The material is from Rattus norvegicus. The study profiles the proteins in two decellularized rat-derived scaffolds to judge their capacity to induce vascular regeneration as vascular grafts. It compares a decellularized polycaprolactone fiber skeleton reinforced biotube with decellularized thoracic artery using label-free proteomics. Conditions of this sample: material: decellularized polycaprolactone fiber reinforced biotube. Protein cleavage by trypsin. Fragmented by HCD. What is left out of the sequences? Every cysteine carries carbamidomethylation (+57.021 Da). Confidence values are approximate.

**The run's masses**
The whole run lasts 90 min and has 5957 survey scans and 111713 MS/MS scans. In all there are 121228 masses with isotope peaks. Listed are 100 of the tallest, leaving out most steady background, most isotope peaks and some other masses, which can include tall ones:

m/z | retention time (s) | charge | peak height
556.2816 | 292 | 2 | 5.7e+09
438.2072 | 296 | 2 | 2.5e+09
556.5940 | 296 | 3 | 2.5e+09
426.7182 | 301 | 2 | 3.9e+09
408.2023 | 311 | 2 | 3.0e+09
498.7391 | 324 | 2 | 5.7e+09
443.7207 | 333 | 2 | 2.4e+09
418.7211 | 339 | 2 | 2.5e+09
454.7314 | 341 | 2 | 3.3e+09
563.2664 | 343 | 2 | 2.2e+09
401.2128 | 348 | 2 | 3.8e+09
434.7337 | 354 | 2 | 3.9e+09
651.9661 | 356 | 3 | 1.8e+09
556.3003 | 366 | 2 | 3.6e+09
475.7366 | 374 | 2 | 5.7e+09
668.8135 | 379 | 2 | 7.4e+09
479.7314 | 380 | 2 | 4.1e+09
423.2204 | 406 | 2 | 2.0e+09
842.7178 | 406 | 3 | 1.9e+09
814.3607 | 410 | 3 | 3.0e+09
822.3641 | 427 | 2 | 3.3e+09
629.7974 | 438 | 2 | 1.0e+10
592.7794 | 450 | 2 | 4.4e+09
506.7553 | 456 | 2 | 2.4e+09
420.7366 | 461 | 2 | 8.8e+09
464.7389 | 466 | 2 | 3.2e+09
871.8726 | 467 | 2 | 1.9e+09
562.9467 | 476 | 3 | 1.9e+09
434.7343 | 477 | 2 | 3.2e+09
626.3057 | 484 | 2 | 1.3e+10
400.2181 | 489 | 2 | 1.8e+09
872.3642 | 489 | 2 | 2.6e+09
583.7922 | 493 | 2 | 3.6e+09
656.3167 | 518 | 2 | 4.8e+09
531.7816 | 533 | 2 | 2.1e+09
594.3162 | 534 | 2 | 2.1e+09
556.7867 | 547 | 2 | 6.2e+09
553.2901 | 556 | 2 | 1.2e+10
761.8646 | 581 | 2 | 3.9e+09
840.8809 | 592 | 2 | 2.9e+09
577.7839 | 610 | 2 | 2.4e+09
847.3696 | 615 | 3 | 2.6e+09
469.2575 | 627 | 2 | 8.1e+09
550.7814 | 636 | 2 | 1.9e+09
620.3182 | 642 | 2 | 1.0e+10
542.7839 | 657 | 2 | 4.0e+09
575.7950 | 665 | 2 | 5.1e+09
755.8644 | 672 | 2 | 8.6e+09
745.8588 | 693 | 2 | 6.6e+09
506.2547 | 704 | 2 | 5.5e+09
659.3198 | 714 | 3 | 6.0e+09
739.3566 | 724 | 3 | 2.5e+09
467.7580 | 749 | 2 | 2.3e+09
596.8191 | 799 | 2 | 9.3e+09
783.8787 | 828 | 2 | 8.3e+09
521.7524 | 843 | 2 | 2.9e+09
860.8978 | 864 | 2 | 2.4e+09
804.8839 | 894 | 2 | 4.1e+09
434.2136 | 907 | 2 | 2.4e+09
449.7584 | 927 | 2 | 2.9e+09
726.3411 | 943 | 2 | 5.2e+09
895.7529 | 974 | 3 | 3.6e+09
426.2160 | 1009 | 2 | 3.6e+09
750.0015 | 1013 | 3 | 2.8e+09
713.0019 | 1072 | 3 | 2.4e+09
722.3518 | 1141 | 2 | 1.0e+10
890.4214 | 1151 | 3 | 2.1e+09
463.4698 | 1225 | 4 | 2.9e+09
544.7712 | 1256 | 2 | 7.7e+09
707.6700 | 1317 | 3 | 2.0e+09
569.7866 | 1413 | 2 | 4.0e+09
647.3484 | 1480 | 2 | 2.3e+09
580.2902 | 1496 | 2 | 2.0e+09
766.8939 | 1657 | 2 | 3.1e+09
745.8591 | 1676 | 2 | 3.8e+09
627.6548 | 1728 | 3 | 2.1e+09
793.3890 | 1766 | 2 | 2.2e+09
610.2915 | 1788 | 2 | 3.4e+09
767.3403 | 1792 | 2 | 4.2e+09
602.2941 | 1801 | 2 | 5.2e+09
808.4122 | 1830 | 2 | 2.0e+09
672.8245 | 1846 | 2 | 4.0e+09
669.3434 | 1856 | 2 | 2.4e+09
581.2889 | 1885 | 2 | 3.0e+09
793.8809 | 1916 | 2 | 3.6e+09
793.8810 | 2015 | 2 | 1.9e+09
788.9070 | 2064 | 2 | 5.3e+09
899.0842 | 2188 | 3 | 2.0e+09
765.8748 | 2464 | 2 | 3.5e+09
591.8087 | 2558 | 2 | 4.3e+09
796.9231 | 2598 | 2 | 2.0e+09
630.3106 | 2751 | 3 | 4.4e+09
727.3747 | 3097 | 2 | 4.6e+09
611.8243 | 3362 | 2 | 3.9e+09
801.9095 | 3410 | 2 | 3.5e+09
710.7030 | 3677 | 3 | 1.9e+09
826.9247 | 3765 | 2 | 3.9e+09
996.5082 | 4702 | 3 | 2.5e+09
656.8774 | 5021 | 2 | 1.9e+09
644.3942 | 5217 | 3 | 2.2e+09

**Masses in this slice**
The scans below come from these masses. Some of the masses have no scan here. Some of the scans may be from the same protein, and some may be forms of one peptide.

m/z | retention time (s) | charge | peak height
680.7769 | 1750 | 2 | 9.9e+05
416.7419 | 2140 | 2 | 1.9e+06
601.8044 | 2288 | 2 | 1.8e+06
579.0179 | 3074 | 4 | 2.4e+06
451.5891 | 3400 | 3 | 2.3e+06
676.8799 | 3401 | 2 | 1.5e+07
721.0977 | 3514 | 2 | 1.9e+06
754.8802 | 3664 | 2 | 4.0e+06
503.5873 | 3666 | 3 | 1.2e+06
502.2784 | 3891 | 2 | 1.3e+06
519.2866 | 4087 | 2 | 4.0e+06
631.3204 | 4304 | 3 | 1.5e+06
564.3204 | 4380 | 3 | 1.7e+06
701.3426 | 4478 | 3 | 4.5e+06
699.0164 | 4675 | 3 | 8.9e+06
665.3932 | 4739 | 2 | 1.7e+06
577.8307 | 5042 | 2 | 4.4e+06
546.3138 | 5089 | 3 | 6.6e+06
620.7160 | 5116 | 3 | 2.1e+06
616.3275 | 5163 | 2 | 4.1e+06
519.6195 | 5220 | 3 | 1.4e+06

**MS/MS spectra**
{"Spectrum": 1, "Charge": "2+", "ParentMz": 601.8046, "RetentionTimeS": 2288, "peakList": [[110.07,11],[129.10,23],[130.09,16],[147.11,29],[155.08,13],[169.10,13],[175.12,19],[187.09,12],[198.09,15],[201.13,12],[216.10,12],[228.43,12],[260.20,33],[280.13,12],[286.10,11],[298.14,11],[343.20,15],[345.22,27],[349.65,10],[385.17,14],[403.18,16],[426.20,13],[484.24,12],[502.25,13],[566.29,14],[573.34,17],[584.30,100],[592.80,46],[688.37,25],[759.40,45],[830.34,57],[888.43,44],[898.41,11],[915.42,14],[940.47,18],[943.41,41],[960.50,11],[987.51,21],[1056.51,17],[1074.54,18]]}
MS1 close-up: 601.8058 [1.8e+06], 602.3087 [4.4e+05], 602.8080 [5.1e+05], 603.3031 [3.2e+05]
Candidate peptides: no peptide assigned

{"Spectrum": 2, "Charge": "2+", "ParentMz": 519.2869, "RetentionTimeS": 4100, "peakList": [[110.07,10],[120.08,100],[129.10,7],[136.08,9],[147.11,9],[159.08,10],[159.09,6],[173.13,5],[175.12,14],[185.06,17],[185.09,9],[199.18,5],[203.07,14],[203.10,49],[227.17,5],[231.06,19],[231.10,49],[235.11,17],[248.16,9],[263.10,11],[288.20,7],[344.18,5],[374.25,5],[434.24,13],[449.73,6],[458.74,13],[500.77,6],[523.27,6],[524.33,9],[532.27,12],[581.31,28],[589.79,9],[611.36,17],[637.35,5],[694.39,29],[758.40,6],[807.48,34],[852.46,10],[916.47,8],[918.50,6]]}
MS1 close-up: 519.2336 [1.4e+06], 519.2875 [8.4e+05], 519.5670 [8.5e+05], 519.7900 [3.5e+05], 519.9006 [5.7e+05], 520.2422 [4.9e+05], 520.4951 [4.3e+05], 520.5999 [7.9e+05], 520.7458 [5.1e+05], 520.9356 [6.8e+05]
Candidate peptides:
1. TEIIFWTK, 0.99
Protein: Similar to Small inducible cytokine B13 (CXCL13) (B lymphocyte chemoattractant) (CXC chemokine BLC) (Cxcl13, A6K673)
Marked peaks: 120.08 imm. F; 231.10 b2; 203.10 a2; 807.48 y6; 694.39 y5; 581.31 y4; 434.24 y3; 248.16 y2; 147.11 y1; 129.10 y1-18; 159.09 imm. W; 227.17 int(II); 344.18 b3; 374.25 int(IIF); 199.18 int(II-28)
Further peaks fit a co-eluting peptide: DDFDFGTM(ox)SHVIR, 3+, precursor 519.23. Ions: 175.12 y1; 231.06 b2; 288.20 y2; 524.33 y4; 611.36 y5; 758.40 y6; 916.47 y8

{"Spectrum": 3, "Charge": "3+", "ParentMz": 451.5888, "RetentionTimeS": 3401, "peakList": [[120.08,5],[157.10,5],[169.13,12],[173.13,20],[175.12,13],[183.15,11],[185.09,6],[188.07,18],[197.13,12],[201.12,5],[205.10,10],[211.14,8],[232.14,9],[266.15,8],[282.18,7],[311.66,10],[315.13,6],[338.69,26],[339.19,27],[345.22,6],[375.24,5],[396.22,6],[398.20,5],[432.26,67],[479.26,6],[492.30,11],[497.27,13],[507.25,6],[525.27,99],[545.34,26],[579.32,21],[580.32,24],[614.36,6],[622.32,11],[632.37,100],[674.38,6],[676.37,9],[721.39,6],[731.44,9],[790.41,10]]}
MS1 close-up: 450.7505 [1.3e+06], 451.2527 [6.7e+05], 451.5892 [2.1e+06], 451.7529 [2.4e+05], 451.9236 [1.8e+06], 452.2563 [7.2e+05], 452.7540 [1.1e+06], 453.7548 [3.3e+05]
Candidate peptides:
1. PLAGGEPVSLGSLR, 0.99
Protein: Glutathione peroxidase 1 (Gpx1, P04041)
Marked peaks: 632.37 y6; 525.27 b6; 432.26 y4; 545.34 y5; 173.13 int(SL-28); 175.12 y1; 497.27 a6; 197.13 int(PV); 169.13 int(PV-28); 183.15 a2; 622.32 b7; 790.41 b9-18; 731.44 y7; 211.14 b2; 282.18 b3; 396.22 b5; 721.39 b8; 507.25 b6-18; 315.13 int(AGGE); 614.36 y6-18; 201.12 int(SL); 375.24 y3

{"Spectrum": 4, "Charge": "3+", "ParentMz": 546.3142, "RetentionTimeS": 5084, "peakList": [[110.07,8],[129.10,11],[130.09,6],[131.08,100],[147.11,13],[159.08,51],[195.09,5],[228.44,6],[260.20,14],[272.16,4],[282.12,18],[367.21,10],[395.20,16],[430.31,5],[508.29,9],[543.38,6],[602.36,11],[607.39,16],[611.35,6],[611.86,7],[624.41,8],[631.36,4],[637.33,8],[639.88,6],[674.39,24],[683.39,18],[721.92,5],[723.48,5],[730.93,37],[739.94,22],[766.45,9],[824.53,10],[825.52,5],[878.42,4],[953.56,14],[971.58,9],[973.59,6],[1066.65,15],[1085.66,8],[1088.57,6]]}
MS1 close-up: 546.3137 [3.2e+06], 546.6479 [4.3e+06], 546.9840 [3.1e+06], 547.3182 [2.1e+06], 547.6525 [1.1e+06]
Candidate peptides: none found

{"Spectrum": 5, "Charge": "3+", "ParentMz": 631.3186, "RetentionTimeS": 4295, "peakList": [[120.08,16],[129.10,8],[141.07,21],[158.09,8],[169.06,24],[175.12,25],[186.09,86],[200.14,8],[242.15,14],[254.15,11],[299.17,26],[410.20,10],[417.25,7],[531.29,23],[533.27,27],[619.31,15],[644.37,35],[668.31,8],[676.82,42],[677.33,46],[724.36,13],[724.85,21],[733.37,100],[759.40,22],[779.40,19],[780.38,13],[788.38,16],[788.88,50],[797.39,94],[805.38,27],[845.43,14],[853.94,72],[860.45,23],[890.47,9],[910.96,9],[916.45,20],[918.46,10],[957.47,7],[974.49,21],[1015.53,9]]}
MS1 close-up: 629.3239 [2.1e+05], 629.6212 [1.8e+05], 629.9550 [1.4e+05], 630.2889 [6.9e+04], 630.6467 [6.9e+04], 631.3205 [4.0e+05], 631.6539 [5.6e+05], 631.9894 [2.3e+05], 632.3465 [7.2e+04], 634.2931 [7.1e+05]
Candidate peptides: no peptide assigned

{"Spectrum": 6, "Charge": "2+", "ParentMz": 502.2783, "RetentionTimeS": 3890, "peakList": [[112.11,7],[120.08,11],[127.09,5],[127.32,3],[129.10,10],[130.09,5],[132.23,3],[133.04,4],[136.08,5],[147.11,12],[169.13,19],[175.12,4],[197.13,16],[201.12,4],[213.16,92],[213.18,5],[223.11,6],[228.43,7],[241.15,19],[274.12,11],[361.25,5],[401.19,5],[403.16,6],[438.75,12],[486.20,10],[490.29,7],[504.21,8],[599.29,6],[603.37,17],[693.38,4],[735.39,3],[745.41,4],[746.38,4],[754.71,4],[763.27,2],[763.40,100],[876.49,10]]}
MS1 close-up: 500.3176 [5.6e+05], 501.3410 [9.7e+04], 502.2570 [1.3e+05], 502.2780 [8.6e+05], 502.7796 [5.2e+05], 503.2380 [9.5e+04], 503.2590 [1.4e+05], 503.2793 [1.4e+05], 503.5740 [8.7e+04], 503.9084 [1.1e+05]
Candidate peptides: no reliable match

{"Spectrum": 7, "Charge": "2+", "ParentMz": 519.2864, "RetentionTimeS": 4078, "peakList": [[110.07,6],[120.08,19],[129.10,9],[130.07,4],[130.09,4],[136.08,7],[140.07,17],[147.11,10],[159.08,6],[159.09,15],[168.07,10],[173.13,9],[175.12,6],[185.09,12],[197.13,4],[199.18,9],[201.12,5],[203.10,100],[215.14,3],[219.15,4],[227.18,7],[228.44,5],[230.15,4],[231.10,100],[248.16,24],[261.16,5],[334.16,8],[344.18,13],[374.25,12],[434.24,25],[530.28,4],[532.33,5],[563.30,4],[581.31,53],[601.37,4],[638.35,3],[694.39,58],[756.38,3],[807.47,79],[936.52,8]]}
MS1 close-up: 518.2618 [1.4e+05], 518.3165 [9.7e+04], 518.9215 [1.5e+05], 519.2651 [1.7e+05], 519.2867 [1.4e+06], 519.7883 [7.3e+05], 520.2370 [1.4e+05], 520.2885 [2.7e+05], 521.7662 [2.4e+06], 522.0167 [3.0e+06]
Same precursor as scan 2 and at about the same time. The peaks in common include scan 2's b2, b3, y1, y2, y3, y4, y5 and y6.
Candidate peptides:
1. TEIIFWTK, 0.99
Protein: Similar to Small inducible cytokine B13 (CXCL13) (B lymphocyte chemoattractant) (CXC chemokine BLC) (Cxcl13, A6K673)
Marked peaks: 231.10 b2; 203.10 a2; 807.47 y6; 694.39 y5; 581.31 y4; 434.24 y3; 248.16 y2; 120.08 imm. F; 159.09 imm. W; 344.18 b3; 374.25 int(IIF); 147.11 y1; 199.18 int(II-28); 129.10 y1-18; 936.52 y7; 334.16 int(FW); 227.18 int(II); 261.16 int(IF); 130.09 y1-17; 563.30 y4-18; 230.15 y2-18

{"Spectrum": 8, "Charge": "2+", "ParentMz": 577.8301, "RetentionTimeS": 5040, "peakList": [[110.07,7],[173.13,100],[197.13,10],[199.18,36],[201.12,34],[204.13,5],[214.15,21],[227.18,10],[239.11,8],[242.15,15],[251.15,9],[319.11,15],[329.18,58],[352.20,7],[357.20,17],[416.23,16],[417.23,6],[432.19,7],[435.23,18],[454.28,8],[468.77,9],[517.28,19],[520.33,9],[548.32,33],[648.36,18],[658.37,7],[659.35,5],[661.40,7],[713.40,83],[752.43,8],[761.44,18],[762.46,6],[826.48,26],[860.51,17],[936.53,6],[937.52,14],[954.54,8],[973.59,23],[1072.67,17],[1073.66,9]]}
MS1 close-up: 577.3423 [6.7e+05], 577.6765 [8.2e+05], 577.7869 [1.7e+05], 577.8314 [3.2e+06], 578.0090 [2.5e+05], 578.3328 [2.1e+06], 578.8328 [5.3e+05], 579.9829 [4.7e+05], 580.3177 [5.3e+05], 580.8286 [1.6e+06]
Candidate peptides:
1. SIQLPVTHLF, 0.99
Protein: GPI inositol-deacylase (Pgap1, Q765A7)
Marked peaks: 173.13 a2; 713.40 y6; 329.18 b3; 201.12 b2; 548.32 int(PVTHL); 826.48 y7; 214.15 int(IQ-28); 517.28 y4; 435.23 int(PVTH); 357.20 y6^2; 416.23 y3; 242.15 int(IQ); 937.52 y8-17; 197.13 int(PV); 468.77 y8-18^2; 251.15 int(HL); 954.54 y8; 239.11 int(TH); 352.20 int(THL); 110.07 imm. H; 936.53 y8-18

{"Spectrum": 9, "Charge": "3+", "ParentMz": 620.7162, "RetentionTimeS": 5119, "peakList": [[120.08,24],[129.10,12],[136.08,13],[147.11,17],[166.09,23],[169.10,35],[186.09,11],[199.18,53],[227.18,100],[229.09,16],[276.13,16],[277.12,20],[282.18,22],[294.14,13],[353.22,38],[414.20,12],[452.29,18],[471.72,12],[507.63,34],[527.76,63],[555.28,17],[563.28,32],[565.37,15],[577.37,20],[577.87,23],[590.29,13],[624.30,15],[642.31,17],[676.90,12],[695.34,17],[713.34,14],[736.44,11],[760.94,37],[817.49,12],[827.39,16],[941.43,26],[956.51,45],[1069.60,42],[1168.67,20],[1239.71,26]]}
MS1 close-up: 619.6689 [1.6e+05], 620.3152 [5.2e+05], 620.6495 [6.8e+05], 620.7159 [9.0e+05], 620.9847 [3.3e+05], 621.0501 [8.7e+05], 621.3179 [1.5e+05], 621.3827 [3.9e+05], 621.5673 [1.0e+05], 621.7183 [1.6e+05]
Candidate peptides:
1. LLIPAIAVLGNTHTVSIK, 0.90
Protein: GPI inositol-deacylase (Pgap1, Q765A7)
Marked peaks: 227.18 b2; 199.18 a2; 956.51 y9; 1069.60 y10; 353.22 int(PAIA); 760.94 y15^2; 507.63 y15^3; 1239.71 y12; 282.18 int(IPA); 1168.67 y11; 452.29 int(PAIAV); 147.11 y1; 565.37 int(PAIAVL); 129.10 y1-18; 676.90 y13^2; 817.49 y16^2

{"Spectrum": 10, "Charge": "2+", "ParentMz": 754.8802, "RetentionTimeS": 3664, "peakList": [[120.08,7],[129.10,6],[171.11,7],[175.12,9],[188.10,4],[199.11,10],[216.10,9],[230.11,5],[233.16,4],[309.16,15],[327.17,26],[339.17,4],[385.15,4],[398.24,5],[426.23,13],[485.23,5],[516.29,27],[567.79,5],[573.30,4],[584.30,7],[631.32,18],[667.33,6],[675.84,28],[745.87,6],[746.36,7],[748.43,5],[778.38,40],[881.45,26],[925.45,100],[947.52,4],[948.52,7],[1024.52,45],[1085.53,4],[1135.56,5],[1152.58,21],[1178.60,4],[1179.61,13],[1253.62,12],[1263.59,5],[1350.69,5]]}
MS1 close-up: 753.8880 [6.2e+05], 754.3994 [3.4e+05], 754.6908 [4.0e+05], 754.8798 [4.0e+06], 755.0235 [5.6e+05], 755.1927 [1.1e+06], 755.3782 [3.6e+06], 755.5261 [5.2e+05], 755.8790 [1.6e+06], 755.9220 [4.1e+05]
Candidate peptides:
1. ASPTQVFFDGANVR, 0.99
Protein: ATP synthase F(1) complex subunit delta, mitochondrial (Atp5f1d, P35434)
Marked peaks: 925.45 y8; 1024.52 y9; 778.38 y7; 675.84 y12^2; 516.29 y5; 327.17 int(PTQ); 1152.58 y10; 631.32 y6; 309.16 int(PTQ-18); 426.23 int(PTQV); 1253.62 y11; 199.11 int(PT); 175.12 y1; 746.36 p-17^2; 584.30 b6; 120.08 imm. F; 171.11 int(PT-28); 745.87 p-18^2; 667.33 y12-17^2; 230.11 int(TQ); 1135.56 y10-17; 1350.69 y12; 485.23 b5; 567.79 y10-18^2; 339.17 b4-18; 573.30 int(PTQVF)

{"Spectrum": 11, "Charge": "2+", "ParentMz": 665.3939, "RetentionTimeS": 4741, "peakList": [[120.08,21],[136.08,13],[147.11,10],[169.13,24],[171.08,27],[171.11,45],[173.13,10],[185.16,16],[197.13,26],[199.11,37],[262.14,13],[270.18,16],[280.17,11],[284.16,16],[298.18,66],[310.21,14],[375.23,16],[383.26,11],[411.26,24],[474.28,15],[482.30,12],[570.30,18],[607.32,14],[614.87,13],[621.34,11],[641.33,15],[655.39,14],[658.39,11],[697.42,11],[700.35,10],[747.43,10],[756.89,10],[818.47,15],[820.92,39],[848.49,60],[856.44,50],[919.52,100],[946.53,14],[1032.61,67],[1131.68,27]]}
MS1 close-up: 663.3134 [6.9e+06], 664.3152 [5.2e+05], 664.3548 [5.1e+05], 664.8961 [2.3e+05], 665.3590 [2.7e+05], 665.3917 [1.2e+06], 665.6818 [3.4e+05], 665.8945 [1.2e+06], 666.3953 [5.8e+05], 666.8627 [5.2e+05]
Candidate peptides:
1. TPVIAGGIFVIDK, 0.99
Protein: Polypeptide N-acetylgalactosaminyltransferase (Galnt16, F1LQN1)
Marked peaks: 919.52 y9; 1032.61 y10; 298.18 b3; 848.49 y8; 171.11 a2; 199.11 b2; 1131.68 y11; 197.13 int(PV); 169.13 int(PV-28); 411.26 b4; 120.08 imm. F; 375.23 y3; 270.18 a3; 310.21 int(PVI); 614.87 y12^2; 262.14 y2; 482.30 b5; 383.26 a4; 280.17 b3-18; 147.11 y1

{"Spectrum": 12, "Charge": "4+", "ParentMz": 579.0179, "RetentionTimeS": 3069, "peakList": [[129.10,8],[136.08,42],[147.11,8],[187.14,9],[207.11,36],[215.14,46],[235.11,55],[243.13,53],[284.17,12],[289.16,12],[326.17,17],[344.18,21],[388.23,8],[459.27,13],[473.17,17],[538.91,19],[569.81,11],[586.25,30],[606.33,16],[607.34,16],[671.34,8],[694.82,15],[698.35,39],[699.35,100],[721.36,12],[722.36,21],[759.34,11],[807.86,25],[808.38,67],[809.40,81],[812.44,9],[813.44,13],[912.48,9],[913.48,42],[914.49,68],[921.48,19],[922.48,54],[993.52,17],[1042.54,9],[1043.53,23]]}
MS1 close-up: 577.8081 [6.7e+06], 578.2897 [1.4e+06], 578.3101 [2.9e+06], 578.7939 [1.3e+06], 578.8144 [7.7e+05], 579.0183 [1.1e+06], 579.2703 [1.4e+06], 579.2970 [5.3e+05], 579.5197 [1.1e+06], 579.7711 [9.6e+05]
Candidate peptides:
1. IPMEDIPEDEDKCSAWLHK, 0.90
Protein: 1-acyl-sn-glycerol-3-phosphate acyltransferase delta (Agpat4, Q924S1)
Marked peaks: 586.25 b5; 807.86 y13^2; 538.91 y13^3; 473.17 int(PMED); 326.17 int(DIP); 694.82 y11^2; 284.17 y2; 759.34 y12^2; 147.11 y1; 129.10 y1-18

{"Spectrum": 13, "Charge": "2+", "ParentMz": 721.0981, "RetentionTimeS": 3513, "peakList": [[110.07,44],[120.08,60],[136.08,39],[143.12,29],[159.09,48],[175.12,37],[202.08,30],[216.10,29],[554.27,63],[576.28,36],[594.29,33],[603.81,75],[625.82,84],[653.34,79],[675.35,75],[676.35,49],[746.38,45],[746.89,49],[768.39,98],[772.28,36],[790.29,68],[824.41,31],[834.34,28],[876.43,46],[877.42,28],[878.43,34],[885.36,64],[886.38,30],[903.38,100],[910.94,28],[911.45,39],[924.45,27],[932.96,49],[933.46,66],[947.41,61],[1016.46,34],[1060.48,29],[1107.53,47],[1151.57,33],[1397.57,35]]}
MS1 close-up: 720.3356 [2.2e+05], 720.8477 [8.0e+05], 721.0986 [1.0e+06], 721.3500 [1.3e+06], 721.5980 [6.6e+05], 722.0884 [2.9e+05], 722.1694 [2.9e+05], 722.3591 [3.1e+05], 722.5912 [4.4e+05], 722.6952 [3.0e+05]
Candidate peptides: none found

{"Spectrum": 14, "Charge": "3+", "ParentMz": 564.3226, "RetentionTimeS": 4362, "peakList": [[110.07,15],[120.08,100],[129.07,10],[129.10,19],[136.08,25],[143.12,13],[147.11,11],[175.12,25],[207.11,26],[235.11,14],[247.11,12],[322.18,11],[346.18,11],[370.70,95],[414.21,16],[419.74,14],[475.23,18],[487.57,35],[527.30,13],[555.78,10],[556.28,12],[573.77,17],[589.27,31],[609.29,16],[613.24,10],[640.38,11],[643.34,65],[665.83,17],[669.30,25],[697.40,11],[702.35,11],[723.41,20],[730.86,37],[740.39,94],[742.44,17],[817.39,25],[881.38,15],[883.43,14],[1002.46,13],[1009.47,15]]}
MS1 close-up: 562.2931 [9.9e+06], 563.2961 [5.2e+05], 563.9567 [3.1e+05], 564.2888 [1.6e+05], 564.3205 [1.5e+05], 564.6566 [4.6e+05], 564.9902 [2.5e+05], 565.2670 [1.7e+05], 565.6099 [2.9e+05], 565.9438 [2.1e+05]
Candidate peptides:
1. LYHILTPLPPEELR, 0.99
Protein: Polynucleotide 5'-hydroxyl-kinase NOL9 (Nol9, A0A8I5YBW7)
Marked peaks: 370.70 y6^2; 740.39 y6; 643.34 y5; 136.08 imm. Y; 175.12 y1; 723.41 b6-18; 414.21 b3; 110.07 imm. H; 419.74 b7^2; 527.30 b4; 322.18 y5^2; 640.38 b5

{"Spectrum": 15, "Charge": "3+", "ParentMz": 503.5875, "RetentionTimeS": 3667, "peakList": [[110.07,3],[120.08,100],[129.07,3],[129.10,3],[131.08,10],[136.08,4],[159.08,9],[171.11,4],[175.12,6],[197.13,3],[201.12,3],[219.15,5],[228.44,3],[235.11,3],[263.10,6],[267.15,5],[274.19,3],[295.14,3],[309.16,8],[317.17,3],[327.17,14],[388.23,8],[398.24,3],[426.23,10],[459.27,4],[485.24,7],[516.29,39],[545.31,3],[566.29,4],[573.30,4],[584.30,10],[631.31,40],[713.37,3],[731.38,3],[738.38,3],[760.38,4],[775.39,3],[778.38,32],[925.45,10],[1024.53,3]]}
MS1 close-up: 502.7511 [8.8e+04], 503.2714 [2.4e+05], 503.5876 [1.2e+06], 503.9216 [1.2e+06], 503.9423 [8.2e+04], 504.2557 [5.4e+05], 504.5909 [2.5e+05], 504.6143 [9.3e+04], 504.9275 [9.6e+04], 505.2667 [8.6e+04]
Same neutral mass as scan 10, in a different charge state and at about the same time. Shared peaks include scan 10's b5, b6, y1, y5, y6, y7, y8 and y9.
Candidate peptides:
1. ASPTQVFFDGANVR, 0.99
Protein: ATP synthase F(1) complex subunit delta, mitochondrial (Atp5f1d, P35434)
Marked peaks: 120.08 imm. F; 631.31 y6; 516.29 y5; 778.38 y7; 327.17 int(PTQ); 925.45 y8; 426.23 int(PTQV); 131.08 a2; 584.30 b6; 159.08 b2; 388.23 y3; 309.16 int(PTQ-18); 485.24 b5; 263.10 int(FD); 175.12 y1; 267.15 int(FF-28); 566.29 b6-18; 760.38 y7-18; 459.27 y4; 573.30 int(PTQVF); 129.07 int(GA); 274.19 y2; 713.37 b7-18; 235.11 int(FD-28); 1024.53 y9; 731.38 b7; 295.14 int(FF)

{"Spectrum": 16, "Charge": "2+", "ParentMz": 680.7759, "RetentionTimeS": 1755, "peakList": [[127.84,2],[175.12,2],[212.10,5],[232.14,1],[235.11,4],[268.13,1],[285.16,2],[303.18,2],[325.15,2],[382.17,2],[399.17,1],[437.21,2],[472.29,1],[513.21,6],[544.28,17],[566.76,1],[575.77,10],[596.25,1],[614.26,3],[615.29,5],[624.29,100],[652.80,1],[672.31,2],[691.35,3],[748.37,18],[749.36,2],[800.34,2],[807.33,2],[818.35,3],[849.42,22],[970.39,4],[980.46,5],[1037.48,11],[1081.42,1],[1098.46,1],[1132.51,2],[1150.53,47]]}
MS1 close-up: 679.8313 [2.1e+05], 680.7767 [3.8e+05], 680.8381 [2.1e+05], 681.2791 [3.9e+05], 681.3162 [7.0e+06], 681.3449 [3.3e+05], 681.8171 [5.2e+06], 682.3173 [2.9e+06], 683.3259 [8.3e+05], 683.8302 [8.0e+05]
Candidate peptides:
1. DFQYNEEEMR, 0.90
Protein: V-type proton ATPase subunit C 1 (Atp6v1c1, Q5FVI6)
Marked peaks: 970.39 y7; 235.11 a2; 614.26 y9-18^2; 807.33 y6; 175.12 y1; 1098.46 y8; 1081.42 y8-17

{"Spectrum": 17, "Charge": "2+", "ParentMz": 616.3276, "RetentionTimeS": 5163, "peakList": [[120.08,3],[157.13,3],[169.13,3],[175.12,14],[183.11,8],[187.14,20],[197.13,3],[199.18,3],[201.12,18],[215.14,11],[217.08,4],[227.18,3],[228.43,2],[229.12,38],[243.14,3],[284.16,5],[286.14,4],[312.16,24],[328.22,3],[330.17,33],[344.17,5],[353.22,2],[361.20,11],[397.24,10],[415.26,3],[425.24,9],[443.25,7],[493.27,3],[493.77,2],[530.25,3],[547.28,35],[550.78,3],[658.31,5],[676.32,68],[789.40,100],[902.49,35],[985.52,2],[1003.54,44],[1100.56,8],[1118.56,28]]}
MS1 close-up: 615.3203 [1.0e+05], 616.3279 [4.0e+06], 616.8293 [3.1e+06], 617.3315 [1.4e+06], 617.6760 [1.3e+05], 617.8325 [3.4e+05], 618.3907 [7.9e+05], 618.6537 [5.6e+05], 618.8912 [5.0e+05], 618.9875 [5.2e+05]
Candidate peptides:
1. LDTLLEWWR, 0.99
Protein: Transmembrane protein 168 (Tmem168, Q5PQM0)
Marked peaks: 789.40 y5; 676.32 y4; 1003.54 y7; 229.12 b2; 902.49 y6; 547.28 y3; 330.17 b3; 1118.56 y8; 312.16 b3-18; 187.14 int(TL-28); 201.12 a2; 175.12 y1; 361.20 y2; 215.14 int(TL); 425.24 b4-18; 1100.56 y8-18; 443.25 b4; 658.31 y4-18; 344.17 y2-17; 217.08 int(DT); 415.26 a4; 550.78 y8-18^2; 530.25 y3-17; 227.18 int(LL); 243.14 int(LE); 328.22 int(TLL); 199.18 int(LL-28); 197.13 int(TL-18); 985.52 y7-18

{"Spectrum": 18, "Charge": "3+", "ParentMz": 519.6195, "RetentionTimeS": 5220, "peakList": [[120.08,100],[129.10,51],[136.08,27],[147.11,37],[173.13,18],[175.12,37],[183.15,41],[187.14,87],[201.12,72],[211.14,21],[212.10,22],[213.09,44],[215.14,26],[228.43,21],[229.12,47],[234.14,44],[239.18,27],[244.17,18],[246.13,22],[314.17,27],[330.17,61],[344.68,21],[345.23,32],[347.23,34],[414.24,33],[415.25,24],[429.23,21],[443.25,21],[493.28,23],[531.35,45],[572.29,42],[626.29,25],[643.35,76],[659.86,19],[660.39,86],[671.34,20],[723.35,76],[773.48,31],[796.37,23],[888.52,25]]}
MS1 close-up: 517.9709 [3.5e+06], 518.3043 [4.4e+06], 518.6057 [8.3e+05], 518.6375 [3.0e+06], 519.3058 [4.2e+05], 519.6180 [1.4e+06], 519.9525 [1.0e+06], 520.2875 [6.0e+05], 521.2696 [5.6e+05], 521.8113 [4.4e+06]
Candidate peptides:
1. TIDIEPDIEALLSK, 0.99
Protein: Glutathione peroxidase 1 (Gpx1, P04041)
Marked peaks: 187.14 a2; 660.39 y6; 330.17 b3; 129.10 y1-18; 531.35 y5; 234.14 y2; 572.29 b5; 147.11 y1; 347.23 y3; 773.48 y7; 314.17 int(IEA); 215.14 b2; 415.25 a4; 493.28 y9^2; 443.25 b4

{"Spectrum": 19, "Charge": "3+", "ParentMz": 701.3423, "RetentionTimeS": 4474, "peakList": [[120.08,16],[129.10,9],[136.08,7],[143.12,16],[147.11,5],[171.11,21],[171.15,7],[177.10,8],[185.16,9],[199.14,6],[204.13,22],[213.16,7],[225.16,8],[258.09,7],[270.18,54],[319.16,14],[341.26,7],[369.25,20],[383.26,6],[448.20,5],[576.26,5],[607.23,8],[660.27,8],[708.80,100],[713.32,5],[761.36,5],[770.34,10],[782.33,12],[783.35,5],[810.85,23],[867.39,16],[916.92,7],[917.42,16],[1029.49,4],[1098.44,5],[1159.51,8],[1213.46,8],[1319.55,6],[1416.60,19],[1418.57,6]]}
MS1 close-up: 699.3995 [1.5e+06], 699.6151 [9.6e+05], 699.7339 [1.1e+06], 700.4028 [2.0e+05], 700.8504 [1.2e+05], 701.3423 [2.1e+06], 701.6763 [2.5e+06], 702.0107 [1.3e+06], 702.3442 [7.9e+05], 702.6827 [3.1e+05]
Candidate peptides:
1. GLVVLGFPCNQFGHQEN(deam)GK, 0.99
Protein: Glutathione peroxidase 1 (Gpx1, P04041)
Marked peaks: 708.80 y12^2; 270.18 b3; 810.85 y14^2; 204.13 y2; 171.11 b2; 369.25 b4; 1416.60 y12; 867.39 y15^2; 917.42 y8; 143.12 a2; 120.08 imm. F; 319.16 y3; 782.33 y13^2; 770.34 y7; 185.16 int(LV-28); 129.10 y1-18; 1159.51 y10; 660.27 y11^2; 171.15 int(VV-28); 258.09 int(PC); 341.26 a4; 916.92 y16^2; 213.16 int(LV); 199.14 int(VV); 1319.55 y11; 147.11 y1; 576.26 y5; 448.20 y4; 713.32 y6

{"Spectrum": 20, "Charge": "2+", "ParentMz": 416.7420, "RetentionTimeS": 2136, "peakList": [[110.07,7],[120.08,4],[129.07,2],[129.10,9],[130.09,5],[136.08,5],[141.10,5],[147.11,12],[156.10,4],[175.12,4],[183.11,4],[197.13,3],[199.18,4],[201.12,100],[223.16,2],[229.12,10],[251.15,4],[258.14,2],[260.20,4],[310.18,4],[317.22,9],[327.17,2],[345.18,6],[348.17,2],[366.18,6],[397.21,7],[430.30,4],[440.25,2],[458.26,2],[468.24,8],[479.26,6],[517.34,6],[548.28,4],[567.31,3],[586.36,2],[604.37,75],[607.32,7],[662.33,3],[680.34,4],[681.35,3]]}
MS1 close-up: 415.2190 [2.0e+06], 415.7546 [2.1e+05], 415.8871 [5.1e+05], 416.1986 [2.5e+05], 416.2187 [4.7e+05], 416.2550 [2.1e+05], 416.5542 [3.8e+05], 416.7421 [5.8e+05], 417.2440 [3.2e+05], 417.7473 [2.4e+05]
Candidate peptides:
1. DISSIGLK, 0.95
Protein: Cullin-associated NEDD8-dissociated protein 1 (Cand1, P97536)
Marked peaks: 201.12 a2; 604.37 y6; 147.11 y1; 229.12 b2; 317.22 y3; 129.10 y1-18; 345.18 int(SSIG); 517.34 y5; 130.09 y1-17; 260.20 y2; 430.30 y4; 258.14 int(SIG); 586.36 y6-18

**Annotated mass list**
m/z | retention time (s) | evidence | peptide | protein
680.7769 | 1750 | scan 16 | DFQYNEEEMR | Atp6v1c1
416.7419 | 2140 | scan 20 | DISSIGLK | Cand1
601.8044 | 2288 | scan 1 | not assigned | -
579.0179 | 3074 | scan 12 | IPMEDIPEDEDKCSAWLHK | Agpat4
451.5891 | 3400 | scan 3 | PLAGGEPVSLGSLR | Gpx1
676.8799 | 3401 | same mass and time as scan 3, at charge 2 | PLAGGEPVSLGSLR | Gpx1
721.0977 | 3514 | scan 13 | not assigned | -
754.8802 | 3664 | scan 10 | ASPTQVFFDGANVR | Atp5f1d
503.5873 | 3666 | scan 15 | ASPTQVFFDGANVR | Atp5f1d
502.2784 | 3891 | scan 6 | not assigned | -
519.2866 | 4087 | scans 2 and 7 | TEIIFWTK | Cxcl13
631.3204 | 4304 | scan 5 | not assigned | -
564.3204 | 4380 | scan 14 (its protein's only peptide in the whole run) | LYHILTPLPPEELR | Nol9 (rests on one peptide)
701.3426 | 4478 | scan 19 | GLVVLGFPCNQFGHQEN(deam)GK | Gpx1
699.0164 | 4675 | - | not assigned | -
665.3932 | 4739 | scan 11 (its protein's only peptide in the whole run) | TPVIAGGIFVIDK | Galnt16 (rests on one peptide)
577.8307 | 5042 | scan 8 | SIQLPVTHLF | Pgap1
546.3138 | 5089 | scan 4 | not assigned | -
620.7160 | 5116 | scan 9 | LLIPAIAVLGNTHTVSIK | Pgap1
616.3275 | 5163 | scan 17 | LDTLLEWWR | Tmem168
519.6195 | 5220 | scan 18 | TIDIEPDIEALLSK | Gpx1

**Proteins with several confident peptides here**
- Scans 3, 18 and 19: 3 peptides of Glutathione peroxidase 1 (Gpx1, P04041). These scans cover residues 21-34, 68-86 and 183-196 of its 201 residues.
- Scans 8 and 9: 2 peptides of GPI inositol-deacylase (Pgap1, Q765A7). These scans cover residues 464-473 and 858-875 of its 922 residues.